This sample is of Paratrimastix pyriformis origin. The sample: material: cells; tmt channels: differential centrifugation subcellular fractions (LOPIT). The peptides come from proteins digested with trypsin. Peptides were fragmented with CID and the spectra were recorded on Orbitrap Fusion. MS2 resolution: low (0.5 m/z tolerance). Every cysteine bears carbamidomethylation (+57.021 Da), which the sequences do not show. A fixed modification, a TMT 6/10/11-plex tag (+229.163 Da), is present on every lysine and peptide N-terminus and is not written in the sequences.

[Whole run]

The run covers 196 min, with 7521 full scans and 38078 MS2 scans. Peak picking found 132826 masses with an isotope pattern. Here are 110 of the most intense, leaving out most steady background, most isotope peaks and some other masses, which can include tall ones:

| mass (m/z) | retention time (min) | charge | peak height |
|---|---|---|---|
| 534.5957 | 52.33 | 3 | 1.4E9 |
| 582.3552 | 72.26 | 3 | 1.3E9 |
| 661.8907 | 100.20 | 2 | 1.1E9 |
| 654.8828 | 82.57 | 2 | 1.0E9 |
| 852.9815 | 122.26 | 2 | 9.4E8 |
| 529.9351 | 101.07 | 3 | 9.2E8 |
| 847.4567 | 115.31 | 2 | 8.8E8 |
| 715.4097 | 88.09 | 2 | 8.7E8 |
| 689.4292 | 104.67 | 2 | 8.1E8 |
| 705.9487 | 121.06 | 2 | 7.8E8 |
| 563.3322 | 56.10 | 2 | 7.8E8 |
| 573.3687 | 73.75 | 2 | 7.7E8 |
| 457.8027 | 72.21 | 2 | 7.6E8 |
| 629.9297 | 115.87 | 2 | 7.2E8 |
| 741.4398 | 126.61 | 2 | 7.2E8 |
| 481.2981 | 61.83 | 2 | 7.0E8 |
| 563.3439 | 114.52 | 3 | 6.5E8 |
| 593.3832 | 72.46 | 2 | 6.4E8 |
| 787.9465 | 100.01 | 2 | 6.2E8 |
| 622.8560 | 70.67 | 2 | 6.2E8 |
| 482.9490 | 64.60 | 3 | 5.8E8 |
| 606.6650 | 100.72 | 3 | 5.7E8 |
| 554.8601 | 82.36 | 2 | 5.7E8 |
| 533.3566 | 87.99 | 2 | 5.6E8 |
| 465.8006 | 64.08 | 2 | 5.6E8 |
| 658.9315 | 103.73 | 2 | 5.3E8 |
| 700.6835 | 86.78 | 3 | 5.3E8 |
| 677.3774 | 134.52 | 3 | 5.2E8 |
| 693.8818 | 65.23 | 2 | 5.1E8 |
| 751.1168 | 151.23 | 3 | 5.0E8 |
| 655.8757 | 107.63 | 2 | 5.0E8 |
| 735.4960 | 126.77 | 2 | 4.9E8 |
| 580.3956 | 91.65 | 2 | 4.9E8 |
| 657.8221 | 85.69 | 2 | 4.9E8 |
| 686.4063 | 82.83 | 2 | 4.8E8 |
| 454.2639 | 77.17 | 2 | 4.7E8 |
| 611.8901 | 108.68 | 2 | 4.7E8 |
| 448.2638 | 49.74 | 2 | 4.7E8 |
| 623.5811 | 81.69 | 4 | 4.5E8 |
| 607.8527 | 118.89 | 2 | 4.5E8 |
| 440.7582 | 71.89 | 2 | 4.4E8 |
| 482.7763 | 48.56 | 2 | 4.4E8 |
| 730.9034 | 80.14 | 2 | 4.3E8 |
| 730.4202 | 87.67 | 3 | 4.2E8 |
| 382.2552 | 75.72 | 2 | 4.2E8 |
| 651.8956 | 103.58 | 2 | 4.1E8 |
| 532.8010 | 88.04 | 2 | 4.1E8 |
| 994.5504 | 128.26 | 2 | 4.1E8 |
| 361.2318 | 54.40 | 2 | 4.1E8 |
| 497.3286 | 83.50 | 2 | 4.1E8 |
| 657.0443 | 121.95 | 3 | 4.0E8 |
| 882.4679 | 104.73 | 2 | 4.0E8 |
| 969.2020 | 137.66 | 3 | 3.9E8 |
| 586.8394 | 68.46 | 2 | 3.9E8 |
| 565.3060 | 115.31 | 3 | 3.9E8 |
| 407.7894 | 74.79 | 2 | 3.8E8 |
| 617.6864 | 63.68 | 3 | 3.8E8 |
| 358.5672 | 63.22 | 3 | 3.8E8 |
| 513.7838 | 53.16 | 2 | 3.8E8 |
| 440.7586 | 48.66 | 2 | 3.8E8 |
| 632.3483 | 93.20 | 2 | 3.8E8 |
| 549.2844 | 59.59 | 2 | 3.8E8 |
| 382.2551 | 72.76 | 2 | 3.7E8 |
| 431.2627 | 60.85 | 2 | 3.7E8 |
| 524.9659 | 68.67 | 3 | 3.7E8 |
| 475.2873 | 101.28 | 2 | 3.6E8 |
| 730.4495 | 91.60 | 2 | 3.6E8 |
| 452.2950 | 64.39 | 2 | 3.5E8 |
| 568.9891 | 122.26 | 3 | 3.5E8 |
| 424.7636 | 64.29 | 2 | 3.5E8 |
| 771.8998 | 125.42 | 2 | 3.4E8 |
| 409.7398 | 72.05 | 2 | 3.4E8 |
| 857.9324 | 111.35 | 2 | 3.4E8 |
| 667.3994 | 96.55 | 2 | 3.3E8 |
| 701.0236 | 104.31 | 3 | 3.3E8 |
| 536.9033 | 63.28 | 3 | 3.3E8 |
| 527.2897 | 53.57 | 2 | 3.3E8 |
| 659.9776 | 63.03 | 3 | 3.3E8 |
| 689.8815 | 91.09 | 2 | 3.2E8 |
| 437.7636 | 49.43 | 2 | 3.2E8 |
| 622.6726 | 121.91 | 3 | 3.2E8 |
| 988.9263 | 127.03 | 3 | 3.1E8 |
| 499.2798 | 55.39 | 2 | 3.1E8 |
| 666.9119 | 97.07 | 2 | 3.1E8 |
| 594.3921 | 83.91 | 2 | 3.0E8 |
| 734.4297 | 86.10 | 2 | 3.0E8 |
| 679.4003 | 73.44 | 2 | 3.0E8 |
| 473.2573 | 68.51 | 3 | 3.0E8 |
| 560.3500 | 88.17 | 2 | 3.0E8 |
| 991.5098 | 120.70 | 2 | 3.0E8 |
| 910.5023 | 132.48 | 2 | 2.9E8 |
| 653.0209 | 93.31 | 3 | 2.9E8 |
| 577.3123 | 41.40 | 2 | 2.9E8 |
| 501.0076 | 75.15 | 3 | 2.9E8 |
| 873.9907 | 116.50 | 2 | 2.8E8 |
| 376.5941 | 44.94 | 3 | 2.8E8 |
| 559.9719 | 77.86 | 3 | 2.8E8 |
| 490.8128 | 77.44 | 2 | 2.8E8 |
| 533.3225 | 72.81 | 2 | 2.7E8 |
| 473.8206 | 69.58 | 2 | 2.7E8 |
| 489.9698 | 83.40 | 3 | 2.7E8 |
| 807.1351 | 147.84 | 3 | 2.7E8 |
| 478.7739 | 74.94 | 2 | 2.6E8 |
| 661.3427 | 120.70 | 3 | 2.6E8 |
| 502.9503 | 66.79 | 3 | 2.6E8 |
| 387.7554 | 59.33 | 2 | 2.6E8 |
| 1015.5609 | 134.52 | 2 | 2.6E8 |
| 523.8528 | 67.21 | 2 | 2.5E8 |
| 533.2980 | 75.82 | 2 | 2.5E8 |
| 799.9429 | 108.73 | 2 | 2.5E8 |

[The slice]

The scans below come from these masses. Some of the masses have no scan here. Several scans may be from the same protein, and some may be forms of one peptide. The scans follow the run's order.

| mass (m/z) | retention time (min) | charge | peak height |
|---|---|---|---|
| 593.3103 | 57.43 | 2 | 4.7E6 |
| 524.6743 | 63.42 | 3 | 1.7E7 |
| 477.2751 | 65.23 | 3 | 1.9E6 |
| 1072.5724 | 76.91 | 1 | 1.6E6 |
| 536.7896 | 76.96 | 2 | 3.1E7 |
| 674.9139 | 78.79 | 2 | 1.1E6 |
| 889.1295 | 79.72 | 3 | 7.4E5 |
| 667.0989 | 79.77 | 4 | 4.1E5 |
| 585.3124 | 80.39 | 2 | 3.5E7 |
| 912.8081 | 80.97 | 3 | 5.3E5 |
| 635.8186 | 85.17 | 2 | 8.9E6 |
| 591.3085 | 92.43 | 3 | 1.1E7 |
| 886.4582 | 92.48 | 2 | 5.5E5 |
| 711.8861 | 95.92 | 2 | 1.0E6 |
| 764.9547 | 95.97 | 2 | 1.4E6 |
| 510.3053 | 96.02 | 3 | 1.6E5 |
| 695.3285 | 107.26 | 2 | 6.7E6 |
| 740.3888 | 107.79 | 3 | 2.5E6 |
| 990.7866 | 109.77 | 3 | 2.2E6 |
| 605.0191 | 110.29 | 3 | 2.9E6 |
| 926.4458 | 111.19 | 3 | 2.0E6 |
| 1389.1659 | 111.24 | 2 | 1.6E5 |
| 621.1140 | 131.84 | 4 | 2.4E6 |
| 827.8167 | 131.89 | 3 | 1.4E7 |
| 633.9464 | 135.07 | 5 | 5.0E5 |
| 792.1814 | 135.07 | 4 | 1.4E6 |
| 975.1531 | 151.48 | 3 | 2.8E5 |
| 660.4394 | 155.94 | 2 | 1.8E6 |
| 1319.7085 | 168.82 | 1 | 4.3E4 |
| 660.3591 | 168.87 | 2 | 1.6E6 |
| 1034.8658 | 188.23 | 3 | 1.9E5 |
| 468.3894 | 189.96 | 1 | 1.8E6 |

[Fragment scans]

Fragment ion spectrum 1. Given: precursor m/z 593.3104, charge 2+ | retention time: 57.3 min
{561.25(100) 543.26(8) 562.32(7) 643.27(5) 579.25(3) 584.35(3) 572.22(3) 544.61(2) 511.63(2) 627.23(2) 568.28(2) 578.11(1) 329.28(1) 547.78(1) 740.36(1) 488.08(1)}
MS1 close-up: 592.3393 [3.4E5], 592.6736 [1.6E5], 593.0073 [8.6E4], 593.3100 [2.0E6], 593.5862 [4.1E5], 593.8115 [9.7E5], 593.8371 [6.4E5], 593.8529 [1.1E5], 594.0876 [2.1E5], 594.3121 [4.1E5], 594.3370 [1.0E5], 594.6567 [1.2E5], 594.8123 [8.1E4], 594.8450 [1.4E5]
Proposed sequence: VVDM(+15.99)SAYR - 90%
From: Nucleolar protein 56 (PAPYR_10545, A0ABQ8UBD6)
Labelled peaks: 543.26 (b3), 643.27 (y5), 584.35 (prec-H2O^2)

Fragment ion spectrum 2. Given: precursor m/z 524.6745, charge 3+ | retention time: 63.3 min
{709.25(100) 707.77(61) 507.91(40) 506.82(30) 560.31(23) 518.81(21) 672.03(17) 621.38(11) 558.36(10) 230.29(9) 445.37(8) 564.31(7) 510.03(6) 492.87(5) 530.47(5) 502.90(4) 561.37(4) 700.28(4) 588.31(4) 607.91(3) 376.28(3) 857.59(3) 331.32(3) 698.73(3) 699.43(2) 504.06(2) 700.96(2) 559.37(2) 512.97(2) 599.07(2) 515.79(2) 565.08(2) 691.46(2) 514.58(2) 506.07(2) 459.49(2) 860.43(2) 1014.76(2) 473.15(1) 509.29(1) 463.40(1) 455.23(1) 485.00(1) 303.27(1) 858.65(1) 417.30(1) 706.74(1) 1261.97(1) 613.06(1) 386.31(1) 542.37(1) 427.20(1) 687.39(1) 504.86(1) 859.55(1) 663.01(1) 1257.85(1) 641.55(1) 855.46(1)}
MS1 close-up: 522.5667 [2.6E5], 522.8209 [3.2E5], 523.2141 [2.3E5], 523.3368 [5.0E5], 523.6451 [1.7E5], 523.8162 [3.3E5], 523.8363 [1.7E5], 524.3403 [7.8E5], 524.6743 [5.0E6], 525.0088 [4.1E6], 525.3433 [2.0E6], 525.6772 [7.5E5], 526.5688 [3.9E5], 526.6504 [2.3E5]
Proposed sequence: TNLPKPSK - 99%
From: Nucleolar protein 56 (PAPYR_10545, A0ABQ8UBD6)
Labelled peaks: 507.91 (y5^2), 506.82 (b5^2), 560.31 (y3), 518.81 (prec-H2O^3), 621.38 (y7^2), 558.36 (b3), 564.31 (y6^2), 530.47 (a3), 561.37 (y3+i), 376.28 (y1), 331.32 (b1), 559.37 (b3+i), 599.07 (b7^2)

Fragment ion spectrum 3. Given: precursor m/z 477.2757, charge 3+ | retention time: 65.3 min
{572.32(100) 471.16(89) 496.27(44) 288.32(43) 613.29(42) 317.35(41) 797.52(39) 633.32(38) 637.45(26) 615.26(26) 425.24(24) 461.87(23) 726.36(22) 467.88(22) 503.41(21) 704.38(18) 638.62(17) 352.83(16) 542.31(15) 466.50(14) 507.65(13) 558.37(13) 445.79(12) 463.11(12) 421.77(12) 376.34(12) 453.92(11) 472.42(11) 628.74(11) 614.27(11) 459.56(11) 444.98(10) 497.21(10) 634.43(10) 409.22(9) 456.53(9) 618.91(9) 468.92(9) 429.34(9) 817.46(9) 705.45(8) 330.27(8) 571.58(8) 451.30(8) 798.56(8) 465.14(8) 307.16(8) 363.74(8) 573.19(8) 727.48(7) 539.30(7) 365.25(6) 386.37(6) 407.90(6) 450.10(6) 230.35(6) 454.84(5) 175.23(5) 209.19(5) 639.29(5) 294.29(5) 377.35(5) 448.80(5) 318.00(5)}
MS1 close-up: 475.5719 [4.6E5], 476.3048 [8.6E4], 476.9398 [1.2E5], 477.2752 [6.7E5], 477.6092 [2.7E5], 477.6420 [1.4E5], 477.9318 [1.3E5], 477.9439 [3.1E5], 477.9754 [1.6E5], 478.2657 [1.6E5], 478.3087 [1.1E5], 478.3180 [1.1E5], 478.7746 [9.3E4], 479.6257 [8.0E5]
Proposed sequence: AQLALAHAYSR - 99%
From: Nucleolar protein 56 (PAPYR_10545, A0ABQ8UBD6)
Labelled peaks: 471.16 (prec-H2O^3), 496.27 (y4), 613.29 (b4), 317.35 (y5^2), 797.52 (b6), 633.32 (y5), 425.24 (y3), 467.88 (b7^2), 503.41 (b8^2), 704.38 (y6), 352.83 (y6^2), 542.31 (b3), 614.27 (b4+i), 444.98 (y8^2), 497.21 (y4+i), 634.43 (y5+i), 409.22 (y7^2), 429.34 (b2), 817.46 (y7), 705.45 (y6+i), 798.56 (b6+i), 363.74 (b5^2), 175.23 (y1)

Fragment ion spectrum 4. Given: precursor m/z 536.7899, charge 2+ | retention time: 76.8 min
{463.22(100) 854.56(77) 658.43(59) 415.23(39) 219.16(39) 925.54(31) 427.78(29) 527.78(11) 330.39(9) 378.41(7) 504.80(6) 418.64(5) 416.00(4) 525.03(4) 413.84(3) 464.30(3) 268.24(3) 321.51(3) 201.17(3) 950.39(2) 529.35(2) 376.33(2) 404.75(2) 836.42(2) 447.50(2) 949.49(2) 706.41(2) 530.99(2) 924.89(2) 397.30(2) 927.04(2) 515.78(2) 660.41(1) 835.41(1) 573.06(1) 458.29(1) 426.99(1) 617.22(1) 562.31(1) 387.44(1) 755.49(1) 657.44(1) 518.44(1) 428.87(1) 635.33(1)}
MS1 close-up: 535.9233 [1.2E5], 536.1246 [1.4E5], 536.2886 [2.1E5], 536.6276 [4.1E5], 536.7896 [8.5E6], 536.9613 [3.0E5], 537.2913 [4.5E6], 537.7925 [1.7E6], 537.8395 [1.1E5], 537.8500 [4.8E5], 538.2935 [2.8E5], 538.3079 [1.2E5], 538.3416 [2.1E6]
Proposed sequence: VEAEPVAE - 99%
From: Nucleolar protein 56 (PAPYR_10545, A0ABQ8UBD6)
Labelled peaks: 854.56 (b6), 658.43 (b4), 415.23 (y4), 219.16 (y2), 925.54 (b7), 527.78 (prec-H2O^2), 201.17 (y2-H2O), 529.35 (b3), 836.42 (b6-H2O), 755.49 (b5)

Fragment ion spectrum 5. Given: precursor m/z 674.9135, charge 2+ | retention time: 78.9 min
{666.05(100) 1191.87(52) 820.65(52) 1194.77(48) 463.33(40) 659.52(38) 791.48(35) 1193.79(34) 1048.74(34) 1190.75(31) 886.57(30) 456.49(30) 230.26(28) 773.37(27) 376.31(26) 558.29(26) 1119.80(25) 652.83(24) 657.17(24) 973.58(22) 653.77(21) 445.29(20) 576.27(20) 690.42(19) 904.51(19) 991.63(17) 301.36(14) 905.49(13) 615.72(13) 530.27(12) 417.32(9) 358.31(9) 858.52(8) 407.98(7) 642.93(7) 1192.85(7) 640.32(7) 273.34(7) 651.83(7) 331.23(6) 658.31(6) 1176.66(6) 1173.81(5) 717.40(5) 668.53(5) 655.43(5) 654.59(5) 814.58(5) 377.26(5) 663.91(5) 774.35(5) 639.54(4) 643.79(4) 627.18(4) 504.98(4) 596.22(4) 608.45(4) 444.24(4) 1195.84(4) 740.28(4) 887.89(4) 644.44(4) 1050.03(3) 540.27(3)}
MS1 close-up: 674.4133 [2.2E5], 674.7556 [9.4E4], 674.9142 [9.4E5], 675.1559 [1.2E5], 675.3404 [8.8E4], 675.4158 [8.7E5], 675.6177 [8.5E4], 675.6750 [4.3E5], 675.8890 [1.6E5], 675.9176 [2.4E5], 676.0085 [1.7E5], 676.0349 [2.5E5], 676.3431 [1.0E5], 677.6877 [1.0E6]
Proposed sequence: AGSLTNLSK - 99%
From: Nucleolar protein 56 (PAPYR_10545, A0ABQ8UBD6)
Labelled peaks: 666.05 (prec-H2O^2), 463.33 (y2), 659.52 (b5), 791.48 (y5), 1048.74 (y8), 886.57 (b7), 773.37 (b6), 376.31 (y1), 558.29 (b4), 973.58 (b8), 445.29 (b3), 576.27 (y3), 690.42 (y4), 904.51 (y6), 991.63 (y7), 301.36 (b1), 905.49 (y6+i), 417.32 (a3), 358.31 (b2 or y1-H2O), 858.52 (a7), 273.34 (a1), 377.26 (y1+i), 774.35 (b6+i), 540.27 (b4-H2O)

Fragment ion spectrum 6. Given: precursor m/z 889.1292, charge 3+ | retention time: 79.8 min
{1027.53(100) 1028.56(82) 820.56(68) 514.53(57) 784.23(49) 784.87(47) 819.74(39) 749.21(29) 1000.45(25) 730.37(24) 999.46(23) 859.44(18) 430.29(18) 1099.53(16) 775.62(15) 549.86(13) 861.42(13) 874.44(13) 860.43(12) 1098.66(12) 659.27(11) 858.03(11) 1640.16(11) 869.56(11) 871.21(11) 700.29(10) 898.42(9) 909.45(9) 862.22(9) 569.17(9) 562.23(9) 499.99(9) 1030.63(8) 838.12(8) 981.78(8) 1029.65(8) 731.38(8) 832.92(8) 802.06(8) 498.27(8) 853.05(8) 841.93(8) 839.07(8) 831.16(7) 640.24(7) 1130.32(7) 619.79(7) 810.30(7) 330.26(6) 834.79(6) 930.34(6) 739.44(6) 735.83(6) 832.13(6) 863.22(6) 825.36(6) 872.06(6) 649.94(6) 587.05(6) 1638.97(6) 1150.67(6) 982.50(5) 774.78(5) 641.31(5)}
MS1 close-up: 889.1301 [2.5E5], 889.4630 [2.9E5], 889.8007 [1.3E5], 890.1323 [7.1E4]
Proposed sequence: AAASEAPATPAAEEAAPAPAEGEK - 90%
From: Nucleolar protein 56 (PAPYR_10545, A0ABQ8UBD6)
Labelled peaks: 1027.53 (y8), 1028.56 (y8+i), 514.53 (y8^2), 784.23 (b15^2), 819.74 (b16^2), 730.37 (b6), 999.46 (b9), 859.44 (y6), 430.29 (y6^2), 775.62 (b15-H2O^2), 549.86 (y9^2), 860.43 (y6+i), 1098.66 (y9), 659.27 (b5), 898.42 (b8), 562.23 (y3), 731.38 (b6+i), 619.79 (b12^2), 930.34 (y7), 649.94 (y11^2), 1638.97 (b16), 982.50 (b9-NH3)

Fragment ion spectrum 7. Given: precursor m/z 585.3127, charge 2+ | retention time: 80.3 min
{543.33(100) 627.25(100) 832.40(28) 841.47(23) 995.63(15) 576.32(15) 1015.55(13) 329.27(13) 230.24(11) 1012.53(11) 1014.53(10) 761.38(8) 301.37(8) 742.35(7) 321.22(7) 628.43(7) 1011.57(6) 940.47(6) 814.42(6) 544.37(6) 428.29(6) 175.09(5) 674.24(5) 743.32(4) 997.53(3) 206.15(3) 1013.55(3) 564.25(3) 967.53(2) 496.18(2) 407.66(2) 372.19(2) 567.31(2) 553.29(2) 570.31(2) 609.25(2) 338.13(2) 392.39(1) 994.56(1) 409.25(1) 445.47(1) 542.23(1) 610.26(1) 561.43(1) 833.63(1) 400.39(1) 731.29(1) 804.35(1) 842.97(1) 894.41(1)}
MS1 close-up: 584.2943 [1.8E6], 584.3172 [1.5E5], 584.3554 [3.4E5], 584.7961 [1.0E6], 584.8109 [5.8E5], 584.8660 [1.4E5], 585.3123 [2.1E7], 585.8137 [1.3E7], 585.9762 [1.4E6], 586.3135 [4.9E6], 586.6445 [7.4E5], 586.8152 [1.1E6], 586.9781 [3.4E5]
Proposed sequence: VVDMSAYR - 99%
From: Nucleolar protein 56 (PAPYR_10545, A0ABQ8UBD6)
Labelled peaks: 543.33 (b3), 627.25 (y5), 832.40 (b6), 841.47 (y7), 995.63 (b7), 576.32 (prec-H2O^2), 329.27 (b1), 761.38 (b5), 301.37 (a1), 742.35 (y6), 321.22 (y2-NH3), 628.43 (y5+i), 814.42 (b6-H2O), 544.37 (b3+i), 428.29 (b2), 175.09 (y1), 674.24 (b4), 967.53 (a7), 496.18 (y4), 338.13 (y2), 409.25 (y3)

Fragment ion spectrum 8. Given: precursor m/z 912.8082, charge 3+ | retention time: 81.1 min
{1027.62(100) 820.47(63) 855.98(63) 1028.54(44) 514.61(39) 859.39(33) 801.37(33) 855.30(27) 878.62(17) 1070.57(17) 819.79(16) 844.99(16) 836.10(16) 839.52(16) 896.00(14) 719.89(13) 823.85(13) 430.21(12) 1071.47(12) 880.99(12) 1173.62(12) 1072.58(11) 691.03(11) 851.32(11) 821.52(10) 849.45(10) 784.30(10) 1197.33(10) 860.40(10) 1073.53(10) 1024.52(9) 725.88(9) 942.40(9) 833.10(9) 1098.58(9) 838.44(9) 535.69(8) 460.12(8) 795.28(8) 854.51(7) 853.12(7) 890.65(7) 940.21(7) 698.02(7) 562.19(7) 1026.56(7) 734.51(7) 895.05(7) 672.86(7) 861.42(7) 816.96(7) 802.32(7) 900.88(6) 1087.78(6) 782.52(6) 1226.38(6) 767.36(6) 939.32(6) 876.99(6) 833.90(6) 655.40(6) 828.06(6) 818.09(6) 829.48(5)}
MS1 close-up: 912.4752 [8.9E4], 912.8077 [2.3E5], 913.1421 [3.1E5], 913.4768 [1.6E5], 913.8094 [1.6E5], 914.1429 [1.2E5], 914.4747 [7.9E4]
Against scan 6, the neutral mass is about 71.04 Da heavier. The peaks in common include scan 6's y3, y6, y6^2, y8 and y9. Shifted by that mass, divided by the ion's charge: scan 6's b6 to 801.37 (b7 here), b9 to 1070.57 (b10 here), b12^2 to 655.40 (b13^2 here), b15^2 to 819.79 (b16^2 here), b16^2 to 855.30 (b17^2 here).
Proposed sequence: AAAASEAPATPAAEEAAPAPAEGEK - 90%
From: Nucleolar protein 56 (PAPYR_10545, A0ABQ8UBD6)
Labelled peaks: 1027.62 (y8), 1028.54 (y8+i), 514.61 (y8^2 or b4), 859.39 (y6), 801.37 (b7), 855.30 (b17^2), 1070.57 (b10), 819.79 (b16^2), 719.89 (b14^2), 430.21 (y6^2), 1071.47 (b10+i), 784.30 (b15^2), 860.40 (y6+i), 1098.58 (y9), 562.19 (y3), 895.05 (b18-H2O^2), 802.32 (b7+i), 655.40 (b13^2)

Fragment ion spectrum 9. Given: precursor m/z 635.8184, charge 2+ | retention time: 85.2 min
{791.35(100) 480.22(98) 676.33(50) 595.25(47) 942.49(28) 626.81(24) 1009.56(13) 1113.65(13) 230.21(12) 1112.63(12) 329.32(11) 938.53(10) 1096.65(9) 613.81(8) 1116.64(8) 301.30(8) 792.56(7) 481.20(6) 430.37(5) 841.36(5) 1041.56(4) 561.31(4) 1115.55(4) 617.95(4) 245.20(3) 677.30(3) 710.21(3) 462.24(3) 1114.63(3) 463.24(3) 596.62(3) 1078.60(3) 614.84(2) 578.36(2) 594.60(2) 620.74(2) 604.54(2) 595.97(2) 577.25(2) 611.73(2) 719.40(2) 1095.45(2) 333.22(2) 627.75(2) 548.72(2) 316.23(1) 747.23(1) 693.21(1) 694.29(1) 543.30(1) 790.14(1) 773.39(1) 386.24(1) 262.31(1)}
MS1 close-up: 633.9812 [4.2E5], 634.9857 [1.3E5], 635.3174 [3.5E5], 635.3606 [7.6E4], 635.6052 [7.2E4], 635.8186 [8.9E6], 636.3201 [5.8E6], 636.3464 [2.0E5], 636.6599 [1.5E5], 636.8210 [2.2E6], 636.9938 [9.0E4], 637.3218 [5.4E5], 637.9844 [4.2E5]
Proposed sequence: VTMDDFASR - 99%
From: Phytoene desaturase (PAPYR_2440, A0ABQ8UQD9)
Labelled peaks: 791.35 (b5), 480.22 (y4), 676.33 (b4), 595.25 (y5), 942.49 (y8), 626.81 (prec-H2O^2), 1009.56 (b7), 329.32 (b1), 938.53 (b6), 1096.65 (b8), 301.30 (a1), 481.20 (y4+i), 430.37 (b2), 841.36 (y7), 561.31 (b3), 245.20 (y2-NH3), 677.30 (b4+i), 710.21 (y6), 462.24 (y4-H2O), 1078.60 (b8-H2O), 578.36 (y5-NH3)

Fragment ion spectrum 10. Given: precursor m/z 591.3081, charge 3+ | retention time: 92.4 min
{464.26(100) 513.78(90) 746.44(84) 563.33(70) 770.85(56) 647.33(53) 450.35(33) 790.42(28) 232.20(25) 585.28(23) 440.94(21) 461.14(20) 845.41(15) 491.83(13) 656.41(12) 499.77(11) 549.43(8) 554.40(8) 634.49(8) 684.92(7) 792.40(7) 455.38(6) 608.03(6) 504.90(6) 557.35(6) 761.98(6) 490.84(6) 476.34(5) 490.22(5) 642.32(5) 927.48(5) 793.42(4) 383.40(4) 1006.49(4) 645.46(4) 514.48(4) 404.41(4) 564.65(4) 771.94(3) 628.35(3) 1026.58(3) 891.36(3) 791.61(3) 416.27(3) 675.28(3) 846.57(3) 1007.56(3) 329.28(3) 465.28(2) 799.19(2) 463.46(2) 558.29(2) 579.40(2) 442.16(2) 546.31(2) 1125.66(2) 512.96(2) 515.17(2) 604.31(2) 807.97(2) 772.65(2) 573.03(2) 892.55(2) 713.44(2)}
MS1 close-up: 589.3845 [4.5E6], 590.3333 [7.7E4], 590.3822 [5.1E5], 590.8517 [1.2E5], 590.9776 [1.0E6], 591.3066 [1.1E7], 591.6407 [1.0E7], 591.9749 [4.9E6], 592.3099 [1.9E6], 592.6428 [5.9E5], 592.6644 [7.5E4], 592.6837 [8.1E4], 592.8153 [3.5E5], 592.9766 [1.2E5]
Proposed sequence: VFQADHVVWGGDGR - 99%
From: Phytoene desaturase (PAPYR_2440, A0ABQ8UQD9)
Labelled peaks: 464.26 (b6^2), 513.78 (b7^2), 746.44 (y7), 563.33 (b8^2), 770.85 (b12^2), 647.33 (y6), 790.42 (b5), 232.20 (y2), 461.14 (y5), 845.41 (y8), 491.83 (y9^2), 656.41 (b9^2), 549.43 (y10^2), 684.92 (b10^2), 476.34 (b2), 927.48 (b6), 1026.58 (b7), 791.61 (b5+i), 846.57 (y8+i), 329.28 (b1), 1125.66 (b8), 604.31 (b3)

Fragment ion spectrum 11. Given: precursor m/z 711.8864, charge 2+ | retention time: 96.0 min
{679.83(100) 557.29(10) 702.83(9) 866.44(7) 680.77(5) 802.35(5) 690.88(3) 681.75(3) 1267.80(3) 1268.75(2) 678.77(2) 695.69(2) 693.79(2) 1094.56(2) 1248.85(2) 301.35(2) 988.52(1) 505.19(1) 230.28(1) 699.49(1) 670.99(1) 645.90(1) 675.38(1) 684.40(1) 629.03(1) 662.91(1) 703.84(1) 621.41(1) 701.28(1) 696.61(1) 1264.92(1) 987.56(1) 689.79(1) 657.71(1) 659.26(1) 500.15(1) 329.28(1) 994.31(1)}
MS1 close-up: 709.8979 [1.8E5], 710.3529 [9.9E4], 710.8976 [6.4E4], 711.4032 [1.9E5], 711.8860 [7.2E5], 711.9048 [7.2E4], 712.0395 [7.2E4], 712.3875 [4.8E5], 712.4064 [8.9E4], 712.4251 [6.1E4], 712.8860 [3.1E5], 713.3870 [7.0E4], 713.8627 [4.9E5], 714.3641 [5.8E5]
Proposed sequence: VIDTM(+15.99)IGICR - 90%
From: Phytoene desaturase (PAPYR_2440, A0ABQ8UQD9)
Labelled peaks: 557.29 (b3), 702.83 (prec-H2O^2), 866.44 (y7)

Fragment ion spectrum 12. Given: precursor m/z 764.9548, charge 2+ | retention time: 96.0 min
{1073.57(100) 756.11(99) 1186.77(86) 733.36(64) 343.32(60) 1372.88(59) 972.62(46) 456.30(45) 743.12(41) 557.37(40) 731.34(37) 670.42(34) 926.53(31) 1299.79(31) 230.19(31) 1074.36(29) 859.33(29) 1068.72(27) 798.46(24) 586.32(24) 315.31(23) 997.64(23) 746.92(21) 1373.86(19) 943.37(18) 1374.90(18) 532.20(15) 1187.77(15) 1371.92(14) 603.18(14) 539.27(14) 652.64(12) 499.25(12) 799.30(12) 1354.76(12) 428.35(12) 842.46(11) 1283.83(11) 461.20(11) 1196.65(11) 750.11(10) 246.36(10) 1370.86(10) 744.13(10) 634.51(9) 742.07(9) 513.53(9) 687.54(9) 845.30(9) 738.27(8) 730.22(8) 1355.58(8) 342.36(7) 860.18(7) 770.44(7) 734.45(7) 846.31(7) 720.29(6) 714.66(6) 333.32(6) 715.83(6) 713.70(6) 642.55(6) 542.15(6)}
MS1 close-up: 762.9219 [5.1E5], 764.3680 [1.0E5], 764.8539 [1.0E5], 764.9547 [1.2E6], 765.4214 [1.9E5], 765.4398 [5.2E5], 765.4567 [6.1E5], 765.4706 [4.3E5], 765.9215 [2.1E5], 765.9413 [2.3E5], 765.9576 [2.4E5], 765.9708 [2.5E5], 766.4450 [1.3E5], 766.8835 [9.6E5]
Proposed sequence: LITLQQAAQASR - 99%
From: Prefoldin beta subunit (PAPYR_2486, A0ABQ8UU05)
Labelled peaks: 1073.57 (y10), 756.11 (prec-H2O^2), 1186.77 (y11), 343.32 (b1), 972.62 (y9), 456.30 (b2), 557.37 (b3), 731.34 (y7), 670.42 (b4), 926.53 (b6), 859.33 (y8), 1068.72 (b8), 798.46 (b5), 586.32 (y6-NH3), 315.31 (a1), 997.64 (b7), 532.20 (y5), 1187.77 (y11+i), 603.18 (y6), 539.27 (b3-H2O), 799.30 (b5+i), 1354.76 (b11), 428.35 (a2), 842.46 (y8-NH3), 461.20 (y4), 1196.65 (b9), 1355.58 (b11+i), 860.18 (y8+i), 770.44 (a5), 333.32 (y3), 642.55 (a4)

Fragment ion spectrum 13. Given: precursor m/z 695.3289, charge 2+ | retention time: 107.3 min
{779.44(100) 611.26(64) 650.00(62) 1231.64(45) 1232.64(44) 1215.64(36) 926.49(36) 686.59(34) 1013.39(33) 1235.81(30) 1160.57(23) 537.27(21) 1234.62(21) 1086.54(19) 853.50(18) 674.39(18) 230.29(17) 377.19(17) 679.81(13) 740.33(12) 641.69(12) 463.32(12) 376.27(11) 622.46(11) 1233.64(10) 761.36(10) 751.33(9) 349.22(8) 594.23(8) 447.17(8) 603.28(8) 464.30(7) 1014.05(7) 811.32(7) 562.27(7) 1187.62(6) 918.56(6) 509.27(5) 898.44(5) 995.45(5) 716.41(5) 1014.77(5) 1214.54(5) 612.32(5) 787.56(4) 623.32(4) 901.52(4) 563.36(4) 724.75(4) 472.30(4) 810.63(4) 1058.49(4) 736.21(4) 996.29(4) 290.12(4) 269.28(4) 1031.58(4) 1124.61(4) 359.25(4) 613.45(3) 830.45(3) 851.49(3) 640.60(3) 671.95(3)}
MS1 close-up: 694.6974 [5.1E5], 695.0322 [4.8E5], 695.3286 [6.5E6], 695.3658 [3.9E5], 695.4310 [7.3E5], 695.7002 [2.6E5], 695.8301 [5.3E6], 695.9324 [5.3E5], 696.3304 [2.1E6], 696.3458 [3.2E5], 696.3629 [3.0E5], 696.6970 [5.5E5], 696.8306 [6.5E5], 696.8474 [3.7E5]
Proposed sequence: FCLEFCER - 99%
From: Phytoene desaturase (PAPYR_2440, A0ABQ8UQD9)
Labelled peaks: 779.44 (b4), 611.26 (y4), 1215.64 (b7), 926.49 (b5), 686.59 (prec-H2O^2), 1013.39 (y7), 537.27 (b2), 1086.54 (b6), 853.50 (y6), 377.19 (b1), 740.33 (y5), 622.46 (a3), 761.36 (b4-H2O), 349.22 (a1), 594.23 (y4-NH3), 447.17 (y3-NH3), 1187.62 (a7), 509.27 (a2), 995.45 (y7-H2O), 612.32 (y4+i), 1058.49 (a6), 996.29 (y7-H2O+i)

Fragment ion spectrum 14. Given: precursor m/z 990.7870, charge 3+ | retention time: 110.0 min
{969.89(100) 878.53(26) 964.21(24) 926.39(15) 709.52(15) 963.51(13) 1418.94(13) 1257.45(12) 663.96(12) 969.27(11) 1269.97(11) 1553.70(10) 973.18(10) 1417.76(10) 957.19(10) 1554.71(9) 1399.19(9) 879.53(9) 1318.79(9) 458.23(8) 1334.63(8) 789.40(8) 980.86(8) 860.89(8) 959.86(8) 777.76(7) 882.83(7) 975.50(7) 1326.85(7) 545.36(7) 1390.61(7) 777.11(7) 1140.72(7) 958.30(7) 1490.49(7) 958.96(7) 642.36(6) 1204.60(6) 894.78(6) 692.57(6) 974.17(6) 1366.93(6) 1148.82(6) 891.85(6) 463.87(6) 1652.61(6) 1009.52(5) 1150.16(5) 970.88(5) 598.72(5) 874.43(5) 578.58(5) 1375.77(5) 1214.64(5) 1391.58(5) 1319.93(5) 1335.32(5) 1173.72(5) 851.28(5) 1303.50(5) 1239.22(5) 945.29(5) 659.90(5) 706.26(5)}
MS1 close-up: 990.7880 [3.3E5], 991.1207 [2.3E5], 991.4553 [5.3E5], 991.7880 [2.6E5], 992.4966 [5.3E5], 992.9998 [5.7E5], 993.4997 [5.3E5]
Proposed sequence: IDSFGENPTQVYGEM(+15.99)MHEQVEER - 65% or IDSFGENPTQVYGEMM(+15.99)HEQVEER - 30%
From: Nucleolar protein 56 (PAPYR_10545, A0ABQ8UBD6)
Labelled peaks, assuming the first: 878.53 (b6), 926.39 (y7), 709.52 (b11^2), 1257.45 (y21^2), 1269.97 (b20^2), 1553.70 (y12), 1417.76 (b11), 1554.71 (y12+i), 879.53 (b6+i), 1318.79 (b10), 458.23 (b2), 789.40 (y6), 975.50 (b7-NH3), 545.36 (b3), 1390.61 (y11), 642.36 (y5-H2O), 1652.61 (y13), 1391.58 (y11+i), 1319.93 (b10+i)

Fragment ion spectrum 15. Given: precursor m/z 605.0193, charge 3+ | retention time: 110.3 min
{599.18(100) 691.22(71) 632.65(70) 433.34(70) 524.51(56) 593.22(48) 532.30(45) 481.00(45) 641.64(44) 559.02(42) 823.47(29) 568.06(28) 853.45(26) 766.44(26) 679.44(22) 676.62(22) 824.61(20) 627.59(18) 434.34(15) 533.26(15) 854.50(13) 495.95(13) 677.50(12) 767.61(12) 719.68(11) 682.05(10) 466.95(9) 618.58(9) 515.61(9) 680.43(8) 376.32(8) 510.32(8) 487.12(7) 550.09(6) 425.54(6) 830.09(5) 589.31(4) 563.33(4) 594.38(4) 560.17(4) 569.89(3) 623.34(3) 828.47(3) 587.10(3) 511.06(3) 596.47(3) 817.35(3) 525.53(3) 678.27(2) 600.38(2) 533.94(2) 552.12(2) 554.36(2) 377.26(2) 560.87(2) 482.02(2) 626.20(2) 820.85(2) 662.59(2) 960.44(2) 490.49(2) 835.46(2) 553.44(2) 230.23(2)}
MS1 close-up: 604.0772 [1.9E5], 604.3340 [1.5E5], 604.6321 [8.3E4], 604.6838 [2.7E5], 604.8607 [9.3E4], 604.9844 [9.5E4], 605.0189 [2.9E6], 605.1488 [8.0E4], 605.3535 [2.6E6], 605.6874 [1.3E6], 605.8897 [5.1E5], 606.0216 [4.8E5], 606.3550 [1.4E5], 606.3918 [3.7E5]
Proposed sequence: YGLIFHSSFVGK - 99%
From: Nucleolar protein 56 (PAPYR_10545, A0ABQ8UBD6)
Labelled peaks: 599.18 (prec-H2O^3), 691.22 (b10^2), 433.34 (y2), 524.51 (b7^2), 532.30 (y3), 481.00 (b6^2), 641.64 (b9^2), 559.02 (b8-H2O^2), 823.47 (b5), 568.06 (b8^2), 853.45 (y6), 766.44 (y5), 679.44 (y4), 434.34 (y2+i), 533.26 (y3+i), 854.50 (y6+i), 495.95 (y7^2), 767.61 (y5+i), 719.68 (b11^2), 682.05 (b10-H2O^2), 680.43 (y4+i), 376.32 (y1), 563.33 (b3), 377.26 (y1+i), 960.44 (b6)

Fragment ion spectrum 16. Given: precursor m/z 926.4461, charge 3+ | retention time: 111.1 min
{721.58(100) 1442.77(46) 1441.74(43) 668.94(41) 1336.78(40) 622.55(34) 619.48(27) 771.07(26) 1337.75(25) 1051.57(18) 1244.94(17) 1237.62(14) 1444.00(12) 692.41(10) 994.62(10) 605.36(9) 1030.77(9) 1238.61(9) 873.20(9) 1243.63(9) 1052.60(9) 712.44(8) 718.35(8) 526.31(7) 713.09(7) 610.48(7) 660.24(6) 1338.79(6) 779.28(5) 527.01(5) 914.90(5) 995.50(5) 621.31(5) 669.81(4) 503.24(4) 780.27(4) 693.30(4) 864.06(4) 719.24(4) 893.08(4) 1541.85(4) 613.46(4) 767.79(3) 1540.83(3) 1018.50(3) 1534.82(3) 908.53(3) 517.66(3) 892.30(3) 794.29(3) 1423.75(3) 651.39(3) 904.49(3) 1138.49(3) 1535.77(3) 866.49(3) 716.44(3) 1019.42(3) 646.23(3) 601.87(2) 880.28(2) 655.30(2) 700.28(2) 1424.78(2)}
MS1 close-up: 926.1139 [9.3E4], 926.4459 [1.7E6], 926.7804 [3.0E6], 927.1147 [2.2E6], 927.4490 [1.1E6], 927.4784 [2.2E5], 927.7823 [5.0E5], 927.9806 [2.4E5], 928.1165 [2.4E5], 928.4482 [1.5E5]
Proposed sequence: NYNASSQGWVPTPQNWSQNVDR - 99%
From: Phytoene desaturase (PAPYR_2440, A0ABQ8UQD9)
Labelled peaks: 721.58 (y12^2), 1442.77 (y12+i), 1441.74 (y12), 668.94 (b10^2), 1336.78 (b10), 622.55 (y10^2), 619.48 (b9^2), 771.07 (y13^2), 1337.75 (b10+i), 1051.57 (b8), 1244.94 (b20^2), 1237.62 (b9), 692.41 (b4), 994.62 (b7), 1030.77 (b16^2), 1238.61 (b9+i), 1243.63 (y10), 1052.60 (b8+i), 712.44 (y12-H2O^2), 718.35 (y6), 995.50 (b7+i), 621.31 (b3), 503.24 (y4), 693.30 (b4+i), 864.06 (y14^2), 719.24 (y6+i), 1541.85 (y13+i), 1540.83 (y13), 1018.50 (y8), 1534.82 (b12), 1423.75 (y12-H2O), 904.49 (y7), 1535.77 (b12+i), 866.49 (b6), 1019.42 (y8+i), 1424.78 (y12-H2O+i)

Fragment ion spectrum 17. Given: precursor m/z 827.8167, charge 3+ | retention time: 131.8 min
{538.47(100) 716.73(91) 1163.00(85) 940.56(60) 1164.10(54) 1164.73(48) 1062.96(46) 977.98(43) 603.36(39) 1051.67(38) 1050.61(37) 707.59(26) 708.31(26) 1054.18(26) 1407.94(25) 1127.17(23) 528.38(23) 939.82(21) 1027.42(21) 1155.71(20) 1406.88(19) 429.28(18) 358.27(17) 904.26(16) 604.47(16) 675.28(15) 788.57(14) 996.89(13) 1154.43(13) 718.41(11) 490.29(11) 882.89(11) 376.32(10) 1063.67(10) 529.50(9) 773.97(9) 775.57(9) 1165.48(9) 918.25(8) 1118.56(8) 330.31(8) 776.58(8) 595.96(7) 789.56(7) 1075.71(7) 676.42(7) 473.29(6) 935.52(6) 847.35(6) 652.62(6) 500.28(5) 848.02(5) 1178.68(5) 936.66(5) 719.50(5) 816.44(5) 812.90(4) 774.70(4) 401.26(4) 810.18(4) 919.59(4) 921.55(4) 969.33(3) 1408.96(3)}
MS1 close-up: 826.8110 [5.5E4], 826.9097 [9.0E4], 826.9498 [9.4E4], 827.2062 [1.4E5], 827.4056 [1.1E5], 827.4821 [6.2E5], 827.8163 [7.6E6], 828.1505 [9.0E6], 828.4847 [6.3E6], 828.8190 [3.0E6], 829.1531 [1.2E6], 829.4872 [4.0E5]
Proposed sequence: QAVFLFDQLDKDINK - 99%
From: Nucleolar protein 56 (PAPYR_10545, A0ABQ8UBD6)
Labelled peaks: 538.47 (y5^2), 716.73 (y8^2), 1062.96 (y14^2), 977.98 (y12^2), 603.36 (y3), 1050.61 (b7), 707.59 (y8-H2O^2), 528.38 (b3), 1027.42 (y13^2), 1406.88 (b10), 429.28 (b2), 358.27 (b1), 904.26 (y11^2), 604.47 (y3+i), 675.28 (b4), 788.57 (b5), 996.89 (b13^2), 718.41 (y4), 490.29 (y2), 882.89 (b11^2), 376.32 (y1), 529.50 (b3+i), 773.97 (y9^2), 330.31 (a1), 595.96 (y6^2), 789.56 (b5+i), 1075.71 (y5), 676.42 (b4+i), 473.29 (y2-NH3), 935.52 (b6), 652.62 (y7^2), 500.28 (a3), 1178.68 (b8), 936.66 (b6+i), 719.50 (y4+i), 401.26 (a2)

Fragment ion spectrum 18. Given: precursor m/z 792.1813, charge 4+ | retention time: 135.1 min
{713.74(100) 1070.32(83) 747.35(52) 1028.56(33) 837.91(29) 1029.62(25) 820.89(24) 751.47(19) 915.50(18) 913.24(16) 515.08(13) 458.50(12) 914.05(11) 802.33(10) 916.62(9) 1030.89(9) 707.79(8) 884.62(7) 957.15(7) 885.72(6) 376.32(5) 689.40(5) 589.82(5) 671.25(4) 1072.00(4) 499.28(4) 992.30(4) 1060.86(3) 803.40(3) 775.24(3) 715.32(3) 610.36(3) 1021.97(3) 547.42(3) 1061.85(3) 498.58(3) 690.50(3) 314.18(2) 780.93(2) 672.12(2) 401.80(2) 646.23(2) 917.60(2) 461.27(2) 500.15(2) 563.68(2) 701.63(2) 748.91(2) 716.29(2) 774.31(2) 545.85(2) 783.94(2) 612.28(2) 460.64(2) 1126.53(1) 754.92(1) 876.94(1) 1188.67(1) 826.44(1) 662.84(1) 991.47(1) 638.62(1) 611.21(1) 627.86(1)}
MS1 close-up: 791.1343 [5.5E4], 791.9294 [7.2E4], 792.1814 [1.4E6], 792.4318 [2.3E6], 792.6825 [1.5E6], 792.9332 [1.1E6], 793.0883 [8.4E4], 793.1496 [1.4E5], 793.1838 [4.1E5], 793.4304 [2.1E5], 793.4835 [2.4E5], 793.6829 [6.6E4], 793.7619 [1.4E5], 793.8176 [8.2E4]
Proposed sequence: GEESGLILPESGQFPAFSVAGPGVPHK - 99%
From: Phytoene desaturase (PAPYR_2440, A0ABQ8UQD9)
Labelled peaks: 713.74 (y19^3), 747.35 (y13^2), 1028.56 (b8), 837.91 (b14^2), 1029.62 (b8+i), 751.47 (y20^3), 915.50 (b7), 913.24 (y16^2), 515.08 (b8^2), 458.50 (b7^2), 802.33 (b6), 916.62 (b7+i), 884.62 (y15^2), 376.32 (y1), 689.40 (b5), 803.40 (b6+i), 610.36 (y3), 690.50 (b5+i), 611.21 (y3+i)

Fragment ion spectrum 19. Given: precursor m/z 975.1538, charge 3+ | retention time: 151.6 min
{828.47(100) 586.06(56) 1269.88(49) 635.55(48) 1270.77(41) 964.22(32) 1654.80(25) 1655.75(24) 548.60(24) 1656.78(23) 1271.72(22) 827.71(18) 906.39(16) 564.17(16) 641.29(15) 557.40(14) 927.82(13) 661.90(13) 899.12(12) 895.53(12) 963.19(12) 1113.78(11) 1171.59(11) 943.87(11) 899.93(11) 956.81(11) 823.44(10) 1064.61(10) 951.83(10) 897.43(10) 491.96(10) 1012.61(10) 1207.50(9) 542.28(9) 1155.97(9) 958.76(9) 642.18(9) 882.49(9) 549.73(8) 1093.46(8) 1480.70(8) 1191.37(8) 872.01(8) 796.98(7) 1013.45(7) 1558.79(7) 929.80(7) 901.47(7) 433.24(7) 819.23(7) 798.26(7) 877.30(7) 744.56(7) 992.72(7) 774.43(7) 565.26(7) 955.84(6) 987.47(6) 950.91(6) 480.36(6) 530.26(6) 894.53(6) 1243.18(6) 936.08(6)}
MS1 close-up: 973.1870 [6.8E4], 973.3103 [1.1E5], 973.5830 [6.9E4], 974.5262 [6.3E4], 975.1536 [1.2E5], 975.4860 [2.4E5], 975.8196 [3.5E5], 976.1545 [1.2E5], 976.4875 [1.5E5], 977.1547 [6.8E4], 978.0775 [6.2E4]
Proposed sequence: LGAAVQ(+0.98)ETLGVPCVCDETTQELFR - 80%
From: Nucleolar protein 56 (PAPYR_10545, A0ABQ8UBD6), if the peptide is right
Labelled peaks: 586.06 (b10^2), 1269.88 (b11), 635.55 (b11^2), 1270.77 (b11+i), 1654.80 (y13), 1655.75 (y13+i), 906.39 (y15^2), 564.17 (y4), 641.29 (b5), 557.40 (b9^2), 1113.78 (b9), 1171.59 (b20-H2O^2), 542.28 (b4), 882.49 (b7-NH3), 565.26 (y4+i), 950.91 (b16^2), 894.53 (y7)

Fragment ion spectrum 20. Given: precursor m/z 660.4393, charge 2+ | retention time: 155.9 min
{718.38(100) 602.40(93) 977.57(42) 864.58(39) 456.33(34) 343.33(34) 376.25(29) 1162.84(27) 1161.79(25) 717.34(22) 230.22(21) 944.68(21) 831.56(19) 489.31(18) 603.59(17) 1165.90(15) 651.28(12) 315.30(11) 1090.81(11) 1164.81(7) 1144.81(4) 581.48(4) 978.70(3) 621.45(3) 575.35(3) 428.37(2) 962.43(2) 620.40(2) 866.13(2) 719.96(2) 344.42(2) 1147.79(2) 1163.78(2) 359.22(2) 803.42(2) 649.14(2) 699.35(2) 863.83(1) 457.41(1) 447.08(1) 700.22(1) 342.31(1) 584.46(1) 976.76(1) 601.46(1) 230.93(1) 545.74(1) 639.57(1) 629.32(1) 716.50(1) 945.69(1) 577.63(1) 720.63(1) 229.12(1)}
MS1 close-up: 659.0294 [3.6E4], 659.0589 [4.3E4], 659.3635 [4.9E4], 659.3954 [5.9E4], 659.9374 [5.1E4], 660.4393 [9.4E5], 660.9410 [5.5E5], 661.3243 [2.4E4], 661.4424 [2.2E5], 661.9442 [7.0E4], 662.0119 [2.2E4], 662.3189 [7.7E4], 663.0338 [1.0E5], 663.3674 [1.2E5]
Proposed sequence: LLFDLLK - 99%
From: Phytoene desaturase (PAPYR_2440, A0ABQ8UQD9)
Labelled peaks: 718.38 (b4), 602.40 (y3), 977.57 (y6), 864.58 (y5), 456.33 (b2), 343.33 (b1), 376.25 (y1), 717.34 (y4), 944.68 (b6), 831.56 (b5), 489.31 (y2), 603.59 (y3+i), 651.28 (prec-H2O^2), 315.30 (a1), 978.70 (y6+i), 575.35 (a3), 428.37 (a2), 457.41 (b2+i), 945.69 (b6+i)

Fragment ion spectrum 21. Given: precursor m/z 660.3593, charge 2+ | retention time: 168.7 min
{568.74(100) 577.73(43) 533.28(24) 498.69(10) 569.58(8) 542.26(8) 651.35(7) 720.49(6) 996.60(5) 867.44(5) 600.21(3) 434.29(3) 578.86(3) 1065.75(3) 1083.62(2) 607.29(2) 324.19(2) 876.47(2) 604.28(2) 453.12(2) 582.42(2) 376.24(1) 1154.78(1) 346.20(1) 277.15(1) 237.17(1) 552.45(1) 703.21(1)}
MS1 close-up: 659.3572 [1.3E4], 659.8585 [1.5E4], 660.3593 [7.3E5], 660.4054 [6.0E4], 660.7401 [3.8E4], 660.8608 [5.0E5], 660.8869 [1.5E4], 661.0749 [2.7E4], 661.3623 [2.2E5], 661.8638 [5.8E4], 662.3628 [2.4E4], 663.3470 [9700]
Proposed sequence: TYLLFESAF - 90%
From: Nucleolar protein 56 (PAPYR_10545, A0ABQ8UBD6)
Labelled peaks: 651.35 (prec-H2O^2), 720.49 (b4), 996.60 (b6), 867.44 (b5), 600.21 (y5), 1065.75 (b7-H2O), 1083.62 (b7), 607.29 (b3), 324.19 (y3), 237.17 (y2)

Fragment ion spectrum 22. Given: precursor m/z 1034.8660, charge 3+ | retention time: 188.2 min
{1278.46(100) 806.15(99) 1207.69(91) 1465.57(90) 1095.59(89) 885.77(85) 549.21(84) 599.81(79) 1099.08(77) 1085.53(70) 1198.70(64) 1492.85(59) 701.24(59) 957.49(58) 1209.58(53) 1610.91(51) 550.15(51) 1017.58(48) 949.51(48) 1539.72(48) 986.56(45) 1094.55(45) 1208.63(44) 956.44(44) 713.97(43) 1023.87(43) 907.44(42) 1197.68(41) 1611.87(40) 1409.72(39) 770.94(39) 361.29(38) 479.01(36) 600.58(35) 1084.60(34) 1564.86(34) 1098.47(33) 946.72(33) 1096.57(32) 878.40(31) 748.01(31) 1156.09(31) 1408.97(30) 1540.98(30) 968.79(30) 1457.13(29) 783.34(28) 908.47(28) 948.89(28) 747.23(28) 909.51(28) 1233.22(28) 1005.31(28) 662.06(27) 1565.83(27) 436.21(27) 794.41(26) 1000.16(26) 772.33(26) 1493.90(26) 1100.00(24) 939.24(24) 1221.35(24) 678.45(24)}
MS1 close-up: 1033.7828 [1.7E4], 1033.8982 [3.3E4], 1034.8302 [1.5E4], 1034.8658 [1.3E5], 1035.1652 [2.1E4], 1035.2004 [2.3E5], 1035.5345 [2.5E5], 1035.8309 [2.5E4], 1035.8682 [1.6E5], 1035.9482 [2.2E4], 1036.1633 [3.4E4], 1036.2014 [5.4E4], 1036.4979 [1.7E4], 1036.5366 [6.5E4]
Proposed sequence: MPENALAQINDLAN(+0.98)GILGEDMINFLR - 60% or MPENALAQ(+0.98)INDLANGILGEDMINFLR - 20%
From: Nucleolar protein 56 (PAPYR_10545, A0ABQ8UBD6), if the peptide is right
Labelled peaks, assuming the first: 806.15 (b13^2), 1207.69 (y10), 549.21 (y4), 1492.85 (y13), 701.24 (b4), 1610.91 (b13), 1539.72 (b12), 1094.55 (y9), 1208.63 (y10+i), 956.44 (b7), 1197.68 (b9), 1611.87 (b13+i), 361.29 (b1), 1084.60 (b8), 1098.47 (b19^2), 948.89 (b16^2), 747.23 (y13^2), 1005.31 (b17^2), 772.33 (b5), 1493.90 (y13+i), 1221.35 (b21^2)

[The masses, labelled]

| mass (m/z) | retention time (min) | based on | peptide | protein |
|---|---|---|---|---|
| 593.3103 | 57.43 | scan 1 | VVDM(+15.99)SAYR | Nucleolar protein 56 (A0ABQ8UBD6) |
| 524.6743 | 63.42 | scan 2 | TNLPKPSK | Nucleolar protein 56 (A0ABQ8UBD6) |
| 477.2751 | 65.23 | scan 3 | AQLALAHAYSR | Nucleolar protein 56 (A0ABQ8UBD6) |
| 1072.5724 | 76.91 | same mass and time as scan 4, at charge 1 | VEAEPVAE | Nucleolar protein 56 (A0ABQ8UBD6) |
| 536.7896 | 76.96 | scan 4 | VEAEPVAE | Nucleolar protein 56 (A0ABQ8UBD6) |
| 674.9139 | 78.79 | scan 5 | AGSLTNLSK | Nucleolar protein 56 (A0ABQ8UBD6) |
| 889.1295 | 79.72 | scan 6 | AAASEAPATPAAEEAAPAPAEGEK | Nucleolar protein 56 (A0ABQ8UBD6) |
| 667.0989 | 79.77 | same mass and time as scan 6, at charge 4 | AAASEAPATPAAEEAAPAPAEGEK | Nucleolar protein 56 (A0ABQ8UBD6) |
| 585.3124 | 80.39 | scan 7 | VVDMSAYR | Nucleolar protein 56 (A0ABQ8UBD6) |
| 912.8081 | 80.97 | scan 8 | AAAASEAPATPAAEEAAPAPAEGEK | Nucleolar protein 56 (A0ABQ8UBD6) |
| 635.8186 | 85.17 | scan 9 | VTMDDFASR | Phytoene desaturase (A0ABQ8UQD9) |
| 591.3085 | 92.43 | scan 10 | VFQADHVVWGGDGR | Phytoene desaturase (A0ABQ8UQD9) |
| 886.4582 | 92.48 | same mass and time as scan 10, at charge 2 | VFQADHVVWGGDGR | Phytoene desaturase (A0ABQ8UQD9) |
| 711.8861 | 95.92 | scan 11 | VIDTM(+15.99)IGICR | Phytoene desaturase (A0ABQ8UQD9) |
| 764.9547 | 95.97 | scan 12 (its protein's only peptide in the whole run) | LITLQQAAQASR | Prefoldin beta subunit (A0ABQ8UU05) (rests on one peptide) |
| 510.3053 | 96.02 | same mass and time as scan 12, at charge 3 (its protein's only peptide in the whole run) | LITLQQAAQASR | Prefoldin beta subunit (A0ABQ8UU05) (rests on one peptide) |
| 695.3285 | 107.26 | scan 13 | FCLEFCER | Phytoene desaturase (A0ABQ8UQD9) |
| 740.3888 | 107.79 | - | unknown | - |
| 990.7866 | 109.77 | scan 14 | IDSFGENPTQVYGEM(+15.99)MHEQVEER (site uncertain) | Nucleolar protein 56 (A0ABQ8UBD6) |
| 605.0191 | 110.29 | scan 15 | YGLIFHSSFVGK | Nucleolar protein 56 (A0ABQ8UBD6) |
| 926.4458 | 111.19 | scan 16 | NYNASSQGWVPTPQNWSQNVDR | Phytoene desaturase (A0ABQ8UQD9) |
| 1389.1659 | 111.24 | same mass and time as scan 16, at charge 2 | NYNASSQGWVPTPQNWSQNVDR | Phytoene desaturase (A0ABQ8UQD9) |
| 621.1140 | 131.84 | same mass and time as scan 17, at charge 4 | QAVFLFDQLDKDINK | Nucleolar protein 56 (A0ABQ8UBD6) |
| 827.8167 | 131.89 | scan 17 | QAVFLFDQLDKDINK | Nucleolar protein 56 (A0ABQ8UBD6) |
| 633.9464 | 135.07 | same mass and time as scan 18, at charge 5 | GEESGLILPESGQFPAFSVAGPGVPHK | Phytoene desaturase (A0ABQ8UQD9) |
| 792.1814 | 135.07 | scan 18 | GEESGLILPESGQFPAFSVAGPGVPHK | Phytoene desaturase (A0ABQ8UQD9) |
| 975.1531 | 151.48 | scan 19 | LGAAVQ(+0.98)ETLGVPCVCDETTQELFR (uncertain) | Nucleolar protein 56 (A0ABQ8UBD6), if the peptide is right |
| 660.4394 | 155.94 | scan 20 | LLFDLLK | Phytoene desaturase (A0ABQ8UQD9) |
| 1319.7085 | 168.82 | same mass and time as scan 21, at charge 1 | TYLLFESAF | Nucleolar protein 56 (A0ABQ8UBD6) |
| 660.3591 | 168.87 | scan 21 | TYLLFESAF | Nucleolar protein 56 (A0ABQ8UBD6) |
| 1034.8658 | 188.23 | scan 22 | MPENALAQINDLAN(+0.98)GILGEDMINFLR (uncertain) | Nucleolar protein 56 (A0ABQ8UBD6), if the peptide is right |
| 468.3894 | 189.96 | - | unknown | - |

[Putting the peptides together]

- Scans 1, 2, 3, 4, 5, 6, 7, 8, 14, 15, 17 and 21: 11 peptides of Nucleolar protein 56 (PAPYR_10545, A0ABQ8UBD6). These scans cover residues 820-828, 894-901, 959-969, 985-999, 1086-1093, 1127-1135, 1163-1174, 1197-1219, 1282-1306 and 1315-1322 of its 1322 residues. Scans 19 and 22 may belong here too.
- Scans 9, 10, 11, 13, 16, 18 and 20: 7 peptides of Phytoene desaturase (PAPYR_2440, A0ABQ8UQD9). These scans cover residues 141-150, 189-197, 283-296, 298-304, 383-409, 461-468 and 495-516 of its 611 residues.